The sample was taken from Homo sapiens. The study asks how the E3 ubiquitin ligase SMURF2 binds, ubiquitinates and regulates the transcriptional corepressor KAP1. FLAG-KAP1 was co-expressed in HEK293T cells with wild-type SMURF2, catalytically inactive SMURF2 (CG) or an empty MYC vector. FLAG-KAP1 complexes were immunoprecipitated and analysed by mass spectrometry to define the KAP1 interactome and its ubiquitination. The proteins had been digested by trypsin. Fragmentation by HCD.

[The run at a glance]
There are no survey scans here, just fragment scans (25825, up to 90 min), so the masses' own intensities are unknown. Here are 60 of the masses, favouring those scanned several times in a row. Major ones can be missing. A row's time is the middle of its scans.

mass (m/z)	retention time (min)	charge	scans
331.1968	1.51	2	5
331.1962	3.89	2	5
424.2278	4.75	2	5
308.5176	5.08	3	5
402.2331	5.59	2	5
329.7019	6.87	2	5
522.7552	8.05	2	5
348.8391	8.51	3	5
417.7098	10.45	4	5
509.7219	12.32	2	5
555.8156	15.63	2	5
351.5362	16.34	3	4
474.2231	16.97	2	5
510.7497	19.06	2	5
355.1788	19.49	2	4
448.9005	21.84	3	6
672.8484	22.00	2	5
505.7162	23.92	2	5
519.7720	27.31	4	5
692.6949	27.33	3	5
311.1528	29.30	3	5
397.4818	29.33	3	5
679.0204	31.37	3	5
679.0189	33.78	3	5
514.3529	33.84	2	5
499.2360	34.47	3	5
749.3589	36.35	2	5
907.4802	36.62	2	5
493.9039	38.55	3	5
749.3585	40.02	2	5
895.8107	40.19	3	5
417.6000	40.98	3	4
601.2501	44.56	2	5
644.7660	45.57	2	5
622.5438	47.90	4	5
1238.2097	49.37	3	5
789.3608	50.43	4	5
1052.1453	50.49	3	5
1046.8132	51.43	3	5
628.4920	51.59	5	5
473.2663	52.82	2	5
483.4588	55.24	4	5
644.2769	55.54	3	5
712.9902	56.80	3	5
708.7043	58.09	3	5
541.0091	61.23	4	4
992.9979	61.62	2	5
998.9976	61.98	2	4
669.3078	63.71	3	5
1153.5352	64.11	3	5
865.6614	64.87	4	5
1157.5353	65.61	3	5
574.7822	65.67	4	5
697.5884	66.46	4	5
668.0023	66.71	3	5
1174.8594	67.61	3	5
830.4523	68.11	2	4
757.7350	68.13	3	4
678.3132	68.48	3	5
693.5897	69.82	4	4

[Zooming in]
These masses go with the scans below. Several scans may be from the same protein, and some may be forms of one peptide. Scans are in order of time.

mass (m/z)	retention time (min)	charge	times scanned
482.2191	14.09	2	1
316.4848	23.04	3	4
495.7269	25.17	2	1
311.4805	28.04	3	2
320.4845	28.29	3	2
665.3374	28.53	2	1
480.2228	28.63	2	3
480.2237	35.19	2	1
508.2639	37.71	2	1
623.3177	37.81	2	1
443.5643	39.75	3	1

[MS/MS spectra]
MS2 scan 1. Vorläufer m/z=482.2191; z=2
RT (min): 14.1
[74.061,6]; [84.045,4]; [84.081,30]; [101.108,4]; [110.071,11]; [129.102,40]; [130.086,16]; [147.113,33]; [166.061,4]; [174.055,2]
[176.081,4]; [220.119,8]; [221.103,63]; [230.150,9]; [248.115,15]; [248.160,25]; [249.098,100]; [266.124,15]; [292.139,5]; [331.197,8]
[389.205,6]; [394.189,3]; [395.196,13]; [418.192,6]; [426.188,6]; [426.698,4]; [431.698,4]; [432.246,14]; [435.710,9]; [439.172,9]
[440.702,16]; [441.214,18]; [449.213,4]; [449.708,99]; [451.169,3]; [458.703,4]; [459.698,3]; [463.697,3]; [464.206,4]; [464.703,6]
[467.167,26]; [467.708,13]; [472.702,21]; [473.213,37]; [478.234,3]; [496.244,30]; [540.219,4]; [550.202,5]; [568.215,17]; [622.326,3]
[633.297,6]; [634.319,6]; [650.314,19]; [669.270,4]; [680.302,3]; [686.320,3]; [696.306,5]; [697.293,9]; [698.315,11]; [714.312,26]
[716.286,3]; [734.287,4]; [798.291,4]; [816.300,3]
Candidates, best first:
1. QHW[+15.9949]TM[+15.9949]TK (good)
Protein: Transcription intermediary factor 1-beta (TRIM28, Q13263)
Assigned peaks:
y1	147.113
y2	248.160
y3	395.196
y4	496.244
y5	698.315
y6++	418.192
b2	266.124
b5	716.286
y1-H2O	129.102
y1-NH3	130.086
y2-H2O	230.150
y3-CH4SO	331.197
y4-CH4SO	432.246
y4-H2O	478.234
y5-CH4SO	634.319
y5-H2O	680.302
b2-H2O	248.115
b2-NH3	249.098
b3-NH3	451.169
prec-H2O++	473.213
immonium T	74.061
immonium Q-NH3	84.045
immonium K-NH3	84.081
immonium K	101.108
immonium H	110.071

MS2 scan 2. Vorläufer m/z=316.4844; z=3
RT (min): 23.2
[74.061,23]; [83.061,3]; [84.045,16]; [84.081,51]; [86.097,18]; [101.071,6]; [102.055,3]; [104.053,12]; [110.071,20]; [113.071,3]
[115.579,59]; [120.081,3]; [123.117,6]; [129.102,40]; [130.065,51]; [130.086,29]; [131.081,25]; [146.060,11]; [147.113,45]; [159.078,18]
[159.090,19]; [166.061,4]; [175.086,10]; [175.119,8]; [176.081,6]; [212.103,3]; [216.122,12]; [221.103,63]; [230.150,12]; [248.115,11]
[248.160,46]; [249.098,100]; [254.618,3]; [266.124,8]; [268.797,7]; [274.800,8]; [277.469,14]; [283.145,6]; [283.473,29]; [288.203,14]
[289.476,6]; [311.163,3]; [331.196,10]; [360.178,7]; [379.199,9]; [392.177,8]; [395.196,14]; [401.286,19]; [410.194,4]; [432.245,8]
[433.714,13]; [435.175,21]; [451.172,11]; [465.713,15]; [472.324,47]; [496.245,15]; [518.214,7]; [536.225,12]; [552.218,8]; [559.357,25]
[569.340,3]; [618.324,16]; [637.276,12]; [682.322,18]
Compared with scan 1, the neutral mass is about 15.99 Da lighter. Shared peaks include that scan's b2, y1, y2, y3 and y4. Moved by the same mass, divided by the ion's charge: that scan's y5 to 682.322, y6++ to 410.194.
Candidates, best first:
1. QHWTM[+15.9949]TK (firm)
Protein: Transcription intermediary factor 1-beta (TRIM28, Q13263)
Assigned peaks:
y1	147.113
y1++	74.061
y2	248.160
y3	395.196
y4	496.245
y5	682.322
y6++	410.194
b2	266.124
y1-H2O	129.102
y1-NH3	130.086
y2-H2O	230.150
y2-H2O++	115.579
y3-CH4SO	331.196
y4-CH4SO	432.245
y5-CH4SO	618.324
b2-H2O	248.115
b2-NH3	249.098
b3-NH3	435.175
b4-NH3	536.225
a1	101.071
immonium Q-NH3	84.045
immonium K-NH3	84.081
immonium M	104.053
immonium H	110.071
immonium W	159.090

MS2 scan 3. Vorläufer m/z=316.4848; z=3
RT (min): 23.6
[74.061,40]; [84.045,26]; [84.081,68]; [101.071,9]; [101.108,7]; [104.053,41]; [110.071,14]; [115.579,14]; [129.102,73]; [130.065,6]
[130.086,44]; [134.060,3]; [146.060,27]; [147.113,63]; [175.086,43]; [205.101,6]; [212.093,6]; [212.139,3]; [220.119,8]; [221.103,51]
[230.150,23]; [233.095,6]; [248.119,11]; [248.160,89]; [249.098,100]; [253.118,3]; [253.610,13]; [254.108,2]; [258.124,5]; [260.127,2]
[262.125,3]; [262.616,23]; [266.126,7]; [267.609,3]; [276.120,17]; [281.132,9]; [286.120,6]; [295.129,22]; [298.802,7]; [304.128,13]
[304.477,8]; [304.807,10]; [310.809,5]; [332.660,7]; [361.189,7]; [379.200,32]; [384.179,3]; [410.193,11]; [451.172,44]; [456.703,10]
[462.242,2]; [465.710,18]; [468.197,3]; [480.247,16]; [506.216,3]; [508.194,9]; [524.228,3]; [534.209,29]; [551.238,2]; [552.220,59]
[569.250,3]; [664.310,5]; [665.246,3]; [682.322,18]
Same precursor as scan 2 and at about the same time. A modification may sit on another residue here, which would move the fragments between the two sites. Recurring here: scan 2's b2, y1, y1++, y2, y5 and y6++.
Candidates, best first:
1. QHW[+15.9949]TMTK (good)
Protein: Transcription intermediary factor 1-beta (TRIM28, Q13263)
Assigned peaks:
y1	147.113
y1++	74.061
y2	248.160
y3	379.200
y4	480.247
y5	682.322
y6++	410.193
b2	266.126
b3	468.197
b4	569.250
y1-H2O	129.102
y1-NH3	130.086
y2-H2O	230.150
y2-H2O++	115.579
y3-H2O	361.189
y4-H2O	462.242
y5-H2O	664.310
y5-H2O++	332.660
b2-H2O	248.119
b2-NH3	249.098
b3-NH3	451.172
b4-H2O	551.238
b4-NH3	552.220
b4-H2O++	276.120
a1	101.071
prec-NH3+++	310.809
internal TM-CO	205.101
internal TM	233.095
internal W[+15.9949]T-H2O	286.120
internal W[+15.9949]T	304.128
immonium Q-NH3	84.045
immonium K-NH3	84.081
immonium K	101.108
immonium M	104.053
immonium H	110.071

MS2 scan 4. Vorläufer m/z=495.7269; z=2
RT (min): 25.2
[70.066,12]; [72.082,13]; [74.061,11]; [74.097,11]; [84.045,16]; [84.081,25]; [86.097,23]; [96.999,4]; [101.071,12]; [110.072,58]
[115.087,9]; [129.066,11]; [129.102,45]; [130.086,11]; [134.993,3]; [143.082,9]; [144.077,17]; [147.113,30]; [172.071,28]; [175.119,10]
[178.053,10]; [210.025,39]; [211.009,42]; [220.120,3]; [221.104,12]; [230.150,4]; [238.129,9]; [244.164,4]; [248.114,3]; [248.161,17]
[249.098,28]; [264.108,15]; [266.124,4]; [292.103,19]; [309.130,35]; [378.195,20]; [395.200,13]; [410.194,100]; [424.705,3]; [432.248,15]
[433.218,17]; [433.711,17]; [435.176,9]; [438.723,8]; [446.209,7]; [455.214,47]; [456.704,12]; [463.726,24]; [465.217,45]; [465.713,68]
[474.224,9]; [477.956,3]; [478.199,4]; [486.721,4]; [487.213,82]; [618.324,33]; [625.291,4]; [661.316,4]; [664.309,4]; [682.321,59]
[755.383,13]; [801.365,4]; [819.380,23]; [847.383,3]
Against scan 1, this peptide measures about 27.02 Da heavier. Recurring here: that scan's y1, y2 and y3.
Candidates, best first:
1. [+43.0058]-QHWTM[+15.9949]TK (good)
Protein: Transcription intermediary factor 1-beta (TRIM28, Q13263)
Assigned peaks:
y1	147.113
y2	248.161
y3	395.200
y5	682.321
y6	819.380
y6++	410.194
b1	172.071
b2	309.130
y1-H2O	129.102
y1-NH3	130.086
y2-H2O	230.150
y4-CH4SO	432.248
y5-CH4SO	618.324
y5-H2O	664.309
y6-CH4SO	755.383
y6-H2O	801.365
y6-CH4SO++	378.195
b2-NH3	292.103
a1	144.077
prec-CH4SO++	463.726
prec-H2O++	486.721
prec-NH3++	487.213
immonium T	74.061
immonium Q-NH3	84.045
immonium K-NH3	84.081
immonium Q	101.071
immonium H	110.072

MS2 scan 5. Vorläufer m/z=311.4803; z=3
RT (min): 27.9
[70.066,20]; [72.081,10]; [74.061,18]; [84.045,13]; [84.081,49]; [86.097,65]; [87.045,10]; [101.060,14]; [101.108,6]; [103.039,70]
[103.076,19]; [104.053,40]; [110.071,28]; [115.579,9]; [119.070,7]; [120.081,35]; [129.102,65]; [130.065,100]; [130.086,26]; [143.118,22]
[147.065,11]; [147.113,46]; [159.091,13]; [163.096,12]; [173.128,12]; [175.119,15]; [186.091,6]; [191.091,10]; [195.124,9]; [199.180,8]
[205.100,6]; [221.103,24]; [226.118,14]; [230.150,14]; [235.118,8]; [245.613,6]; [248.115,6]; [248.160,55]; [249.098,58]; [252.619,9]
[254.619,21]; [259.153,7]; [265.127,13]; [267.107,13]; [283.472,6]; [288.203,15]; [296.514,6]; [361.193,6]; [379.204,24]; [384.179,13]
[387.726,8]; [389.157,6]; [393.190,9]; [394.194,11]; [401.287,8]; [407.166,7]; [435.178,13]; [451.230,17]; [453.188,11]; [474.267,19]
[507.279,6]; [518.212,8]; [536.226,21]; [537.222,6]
Compared with scan 2, this peptide measures about 15.01 Da lighter. Shared peaks include that scan's y1, y1++ and y2.
Candidates, best first:
1. Q[+0.9840]HWTMTK (firm)
Protein: Transcription intermediary factor 1-beta (TRIM28, Q13263)
Assigned peaks:
y1	147.113
y1++	74.061
y2	248.160
y3	379.204
b2	267.107
b3	453.188
y1-H2O	129.102
y1-NH3	130.086
y2-H2O	230.150
y2-H2O++	115.579
y3-H2O	361.193
y6-H2O++	393.190
b2-H2O	249.098
b3-H2O	435.178
b4-H2O	536.226
immonium K-NH3	84.081
immonium K	101.108
immonium M	104.053
immonium H	110.071
immonium W	159.091

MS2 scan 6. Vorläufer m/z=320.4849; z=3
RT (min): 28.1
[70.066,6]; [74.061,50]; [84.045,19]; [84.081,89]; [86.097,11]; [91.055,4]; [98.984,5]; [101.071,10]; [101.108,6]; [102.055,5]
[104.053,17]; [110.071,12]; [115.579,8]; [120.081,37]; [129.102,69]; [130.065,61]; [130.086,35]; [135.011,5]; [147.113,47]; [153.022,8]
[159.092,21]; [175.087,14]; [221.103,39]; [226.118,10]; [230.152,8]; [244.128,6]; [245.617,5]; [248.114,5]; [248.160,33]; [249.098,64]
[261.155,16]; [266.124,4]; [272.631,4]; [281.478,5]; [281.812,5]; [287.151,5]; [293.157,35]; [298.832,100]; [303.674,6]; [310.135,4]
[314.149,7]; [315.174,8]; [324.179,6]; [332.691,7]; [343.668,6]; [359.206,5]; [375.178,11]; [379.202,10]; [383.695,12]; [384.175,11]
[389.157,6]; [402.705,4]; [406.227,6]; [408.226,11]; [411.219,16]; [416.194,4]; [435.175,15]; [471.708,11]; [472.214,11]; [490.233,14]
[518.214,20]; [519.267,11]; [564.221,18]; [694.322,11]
Relative to scan 1, this peptide measures about 3.99 Da lighter. The peaks in common include that scan's b2, y1 and y2. Moved by the same mass, divided by the ion's charge: scan 1's y5 to 694.322, y6++ to 416.194.
Candidates, best first:
1. QHWT[+27.9949]MTK (good)
Protein: Transcription intermediary factor 1-beta (TRIM28, Q13263)
Assigned peaks:
y1	147.113
y1++	74.061
y2	248.160
y3	379.202
y5	694.322
y6++	416.194
b2	266.124
y1-H2O	129.102
y1-NH3	130.086
y2-H2O	230.152
y2-H2O++	115.579
y4-H2O	490.233
y4-H2O++	245.617
b2-H2O	248.114
b2-NH3	249.098
b3-NH3	435.175
b4-NH3	564.221
a1	101.071
immonium Q-NH3	84.045
immonium K-NH3	84.081
immonium K	101.108
immonium M	104.053
immonium H	110.071
immonium W	159.092

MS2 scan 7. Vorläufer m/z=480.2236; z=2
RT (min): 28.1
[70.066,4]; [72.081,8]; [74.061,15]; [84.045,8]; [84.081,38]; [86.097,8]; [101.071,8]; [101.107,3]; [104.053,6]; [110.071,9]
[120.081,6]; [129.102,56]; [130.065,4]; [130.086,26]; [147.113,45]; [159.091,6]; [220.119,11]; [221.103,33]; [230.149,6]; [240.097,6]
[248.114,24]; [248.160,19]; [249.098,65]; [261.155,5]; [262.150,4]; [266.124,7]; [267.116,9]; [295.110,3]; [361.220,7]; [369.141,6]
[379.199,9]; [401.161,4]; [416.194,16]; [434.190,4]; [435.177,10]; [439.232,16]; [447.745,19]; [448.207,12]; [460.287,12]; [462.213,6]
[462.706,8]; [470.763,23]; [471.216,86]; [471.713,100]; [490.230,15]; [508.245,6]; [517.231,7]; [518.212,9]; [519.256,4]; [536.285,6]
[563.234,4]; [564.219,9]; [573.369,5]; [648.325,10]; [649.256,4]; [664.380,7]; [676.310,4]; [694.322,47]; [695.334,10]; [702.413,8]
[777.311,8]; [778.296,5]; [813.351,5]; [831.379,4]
Same neutral mass as scan 6, in a different charge state and at about the same time. Shared peaks include that scan's b2, y1, y2, y3, y5 and y6++.
Candidates, best first:
1. QHWT[+27.9949]MTK (good)
Protein: Transcription intermediary factor 1-beta (TRIM28, Q13263)
Assigned peaks:
y1	147.113
y2	248.160
y3	379.199
y4	508.245
y5	694.322
y6	831.379
y6++	416.194
b2	266.124
y1-H2O	129.102
y1-NH3	130.086
y2-H2O	230.149
y4-H2O	490.230
y5-H2O	676.310
b2-H2O	248.114
b2-NH3	249.098
b3-H2O	434.190
b3-NH3	435.177
b4-H2O	563.234
b4-NH3	564.219
a1	101.071
prec-H2O++	471.216
prec-NH3++	471.713
immonium T	74.061
immonium Q-NH3	84.045
immonium K-NH3	84.081
immonium K	101.107
immonium M	104.053
immonium H	110.071
immonium W	159.091

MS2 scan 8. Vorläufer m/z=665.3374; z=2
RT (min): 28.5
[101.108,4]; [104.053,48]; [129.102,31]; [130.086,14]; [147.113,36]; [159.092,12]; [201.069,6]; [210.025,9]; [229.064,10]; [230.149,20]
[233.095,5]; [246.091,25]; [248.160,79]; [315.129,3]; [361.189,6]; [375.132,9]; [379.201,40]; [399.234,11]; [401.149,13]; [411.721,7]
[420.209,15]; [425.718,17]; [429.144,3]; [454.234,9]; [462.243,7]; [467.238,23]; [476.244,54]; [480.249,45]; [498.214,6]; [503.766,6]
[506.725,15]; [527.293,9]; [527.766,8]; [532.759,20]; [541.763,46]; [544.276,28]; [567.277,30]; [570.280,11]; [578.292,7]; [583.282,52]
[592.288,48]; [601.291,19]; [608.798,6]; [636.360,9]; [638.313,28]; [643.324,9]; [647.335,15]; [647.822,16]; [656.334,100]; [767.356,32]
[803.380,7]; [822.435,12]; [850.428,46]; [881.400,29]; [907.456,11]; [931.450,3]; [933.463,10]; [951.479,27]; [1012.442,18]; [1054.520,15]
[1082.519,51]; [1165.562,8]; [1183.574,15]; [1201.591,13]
Relative to scan 1, this peptide measures about 366.24 Da heavier. Recurring here: scan 1's y1 and y2. Shifted by that mass: that scan's b5 to 1082.519 (b8 here).
Candidates, best first:
1. LERQHWTMTK (firm)
Protein: Transcription intermediary factor 1-beta (TRIM28, Q13263)
Assigned peaks:
y1	147.113
y2	248.160
y3	379.201
y4	480.249
y6	803.380
y7	931.450
y8++	544.276
y9++	608.798
b3	399.234
b4	527.293
b6	850.428
b6++	425.718
b7	951.479
b7++	476.244
b8	1082.519
b8++	541.763
b9	1183.574
b9++	592.288
y1-H2O	129.102
y1-NH3	130.086
y2-H2O	230.149
y3-H2O	361.189
b7-H2O	933.463
b7-H2O++	467.238
b8-H2O++	532.759
b9-H2O	1165.562
b9-H2O++	583.282
a6	822.435
a8	1054.520
prec-H2O++	656.334
internal TM	233.095
immonium K	101.108
immonium M	104.053
immonium W	159.092

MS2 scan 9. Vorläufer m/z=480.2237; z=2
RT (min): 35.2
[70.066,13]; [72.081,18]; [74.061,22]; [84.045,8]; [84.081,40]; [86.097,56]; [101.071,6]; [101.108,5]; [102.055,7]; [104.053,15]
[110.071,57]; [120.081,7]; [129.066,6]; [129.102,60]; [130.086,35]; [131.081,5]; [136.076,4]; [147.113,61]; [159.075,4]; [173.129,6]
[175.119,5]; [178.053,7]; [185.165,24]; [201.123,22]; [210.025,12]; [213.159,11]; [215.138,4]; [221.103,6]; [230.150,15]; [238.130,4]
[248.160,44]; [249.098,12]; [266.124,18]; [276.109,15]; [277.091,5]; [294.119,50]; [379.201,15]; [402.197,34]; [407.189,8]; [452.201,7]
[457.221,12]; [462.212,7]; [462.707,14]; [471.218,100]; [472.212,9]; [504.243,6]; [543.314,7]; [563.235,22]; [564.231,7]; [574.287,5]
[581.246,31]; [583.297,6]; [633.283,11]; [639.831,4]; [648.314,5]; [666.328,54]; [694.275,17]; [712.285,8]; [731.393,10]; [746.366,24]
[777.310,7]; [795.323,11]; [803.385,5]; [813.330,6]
Same neutral mass as scan 6, in a different charge state, but 7 min later. A modification may sit on another residue here, which would move the fragments between the two sites. Recurring here: that scan's y1, y2 and y3.
Candidates, best first:
1. [+27.9949]-QHWTMTK (good)
Protein: Transcription intermediary factor 1-beta (TRIM28, Q13263)
Assigned peaks:
y1	147.113
y2	248.160
y3	379.201
y5	666.328
y6	803.385
y6++	402.197
b2	294.119
b4	581.246
b5	712.285
b6	813.330
y1-H2O	129.102
y1-NH3	130.086
y2-H2O	230.150
y5-H2O	648.314
b2-H2O	276.109
b2-NH3	277.091
b4-H2O	563.235
b5-H2O	694.275
b6-H2O	795.323
a1	129.066
a2	266.124
a3	452.201
prec-H2O++	471.218
immonium T	74.061
immonium Q-NH3	84.045
immonium K-NH3	84.081
immonium Q	101.071
immonium K	101.108
immonium M	104.053
immonium H	110.071

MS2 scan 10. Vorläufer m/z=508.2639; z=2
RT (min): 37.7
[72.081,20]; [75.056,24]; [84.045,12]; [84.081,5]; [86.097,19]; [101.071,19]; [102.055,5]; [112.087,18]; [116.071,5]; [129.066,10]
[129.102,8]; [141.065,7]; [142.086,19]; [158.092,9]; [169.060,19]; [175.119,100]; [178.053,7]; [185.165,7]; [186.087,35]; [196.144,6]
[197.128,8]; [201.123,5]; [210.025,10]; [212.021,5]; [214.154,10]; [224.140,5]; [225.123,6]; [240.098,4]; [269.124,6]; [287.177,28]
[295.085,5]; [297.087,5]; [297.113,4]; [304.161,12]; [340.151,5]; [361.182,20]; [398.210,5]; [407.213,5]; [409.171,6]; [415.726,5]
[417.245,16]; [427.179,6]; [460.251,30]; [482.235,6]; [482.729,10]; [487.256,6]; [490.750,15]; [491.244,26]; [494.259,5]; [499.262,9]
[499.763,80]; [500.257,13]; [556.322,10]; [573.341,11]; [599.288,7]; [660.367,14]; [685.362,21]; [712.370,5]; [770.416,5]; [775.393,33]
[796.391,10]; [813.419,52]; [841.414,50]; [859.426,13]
Candidates, best first:
1. GQQERLER (good)
Protein: Transcription intermediary factor 1-beta (TRIM28, Q13263)
Assigned peaks:
y1	175.119
y2	304.161
y3	417.245
y4	573.341
y4++	287.177
y6++	415.726
b2	186.087
b5	599.288
b6	712.370
b7	841.414
y4-NH3	556.322
y5-NH3	685.362
y6-NH3	813.419
y6-NH3++	407.213
b2-NH3	169.060
a2	158.092
prec-H2O++	499.262
immonium E-H2O	84.045
immonium L/I	86.097
immonium Q	101.071
immonium E	102.055
immonium R-NH3	112.087

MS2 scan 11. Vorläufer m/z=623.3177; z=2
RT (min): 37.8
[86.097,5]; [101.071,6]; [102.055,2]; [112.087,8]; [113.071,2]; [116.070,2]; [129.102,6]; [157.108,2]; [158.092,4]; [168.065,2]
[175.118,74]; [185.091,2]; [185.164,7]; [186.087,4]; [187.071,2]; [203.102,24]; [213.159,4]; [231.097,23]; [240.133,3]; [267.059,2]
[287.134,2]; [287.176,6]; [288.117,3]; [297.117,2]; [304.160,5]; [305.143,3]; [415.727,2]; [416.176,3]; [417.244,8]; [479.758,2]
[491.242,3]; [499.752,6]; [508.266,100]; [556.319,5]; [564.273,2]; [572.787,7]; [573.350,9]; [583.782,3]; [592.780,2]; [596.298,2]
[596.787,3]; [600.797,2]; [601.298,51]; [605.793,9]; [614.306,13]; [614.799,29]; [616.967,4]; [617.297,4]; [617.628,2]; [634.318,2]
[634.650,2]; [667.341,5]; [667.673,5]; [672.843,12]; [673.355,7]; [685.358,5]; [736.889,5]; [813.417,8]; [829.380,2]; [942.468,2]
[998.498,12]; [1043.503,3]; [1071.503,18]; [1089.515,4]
Relative to scan 10, the neutral mass is about 230.11 Da heavier. The peaks in common include scan 10's y1, y2, y3, y4 and y6++. Moved by the same mass: scan 10's b5 to 829.380 (b7 here), b6 to 942.468 (b8 here), b7 to 1071.503 (b9 here).
Candidates, best first:
1. TEGQQERLER (good)
Protein: Transcription intermediary factor 1-beta (TRIM28, Q13263)
Assigned peaks:
y1	175.118
y2	304.160
y3	417.244
y4	573.350
y6++	415.727
y7++	479.758
y8++	508.266
y9++	572.787
b2	231.097
b3	288.117
b4	416.176
b7	829.380
b8	942.468
b9	1071.503
y1-H2O	157.108
y1-NH3	158.092
y2-NH3	287.134
y4-NH3	556.319
y5-NH3	685.358
y6-NH3	813.417
y8-NH3	998.498
y8-NH3++	499.752
y9-NH3++	564.273
a2	203.102
a9	1043.503
prec-H2O++	614.306
prec-NH3++	614.799
internal GQ	186.087
internal EG	187.071
immonium L/I	86.097
immonium Q	101.071
immonium E	102.055
immonium R-NH3	112.087

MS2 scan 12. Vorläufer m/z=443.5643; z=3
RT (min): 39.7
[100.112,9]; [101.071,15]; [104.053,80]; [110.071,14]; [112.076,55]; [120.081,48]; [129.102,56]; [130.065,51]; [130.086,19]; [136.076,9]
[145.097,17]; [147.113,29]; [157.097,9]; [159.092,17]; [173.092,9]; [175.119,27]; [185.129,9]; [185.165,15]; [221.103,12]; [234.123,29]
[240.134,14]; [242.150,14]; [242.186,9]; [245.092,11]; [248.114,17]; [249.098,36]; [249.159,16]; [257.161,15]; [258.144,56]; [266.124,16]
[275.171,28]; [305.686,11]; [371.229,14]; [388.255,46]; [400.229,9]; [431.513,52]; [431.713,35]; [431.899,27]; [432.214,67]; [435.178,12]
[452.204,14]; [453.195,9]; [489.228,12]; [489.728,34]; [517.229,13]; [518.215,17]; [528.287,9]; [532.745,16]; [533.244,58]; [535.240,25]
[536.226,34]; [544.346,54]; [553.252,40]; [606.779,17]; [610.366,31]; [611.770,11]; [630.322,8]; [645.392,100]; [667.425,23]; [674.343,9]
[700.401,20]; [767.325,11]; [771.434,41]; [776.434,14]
Relative to scan 2, the neutral mass is about 381.24 Da heavier. Shared peaks include that scan's b2 and y1. Moved by the same mass: that scan's y3 to 776.434 (y6 here).
Candidates, best first:
1. QHWTMTK[+27.9949]IQK (good)
Protein: Transcription intermediary factor 1-beta (TRIM28, Q13263)
Assigned peaks:
y1	147.113
y2	275.171
y3	388.255
y4	544.346
y5	645.392
y6	776.434
b2	266.124
b3	452.204
b4	553.252
y1-H2O	129.102
y1-NH3	130.086
y2-H2O	257.161
y2-NH3	258.144
y3-NH3	371.229
b2-H2O	248.114
b2-NH3	249.098
b3-NH3	435.178
b4-H2O	535.240
b4-NH3	536.226
b6-H2O	767.325
a1	101.071
internal IQ	242.150
immonium M	104.053
immonium H	110.071
immonium W	159.092

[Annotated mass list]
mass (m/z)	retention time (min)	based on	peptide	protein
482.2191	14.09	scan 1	QHW[+15.9949]TM[+15.9949]TK	TRIM28
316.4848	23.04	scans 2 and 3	QHWTM[+15.9949]TK	TRIM28
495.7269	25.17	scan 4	[+43.0058]-QHWTM[+15.9949]TK	TRIM28
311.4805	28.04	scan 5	Q[+0.9840]HWTMTK	TRIM28
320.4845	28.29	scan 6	QHWT[+27.9949]MTK	TRIM28
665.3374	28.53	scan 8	LERQHWTMTK	TRIM28
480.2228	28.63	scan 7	QHWT[+27.9949]MTK	TRIM28
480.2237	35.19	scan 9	[+27.9949]-QHWTMTK	TRIM28
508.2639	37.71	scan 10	GQQERLER	TRIM28
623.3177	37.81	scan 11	TEGQQERLER	TRIM28
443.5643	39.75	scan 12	QHWTMTK[+27.9949]IQK	TRIM28

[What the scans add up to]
- Scans 1, 2, 3, 4, 5, 6, 7, 8, 9, 10, 11 and 12: 5 peptides of Transcription intermediary factor 1-beta (TRIM28, Q13263). These scans cover residues 321-340 of its 835 residues.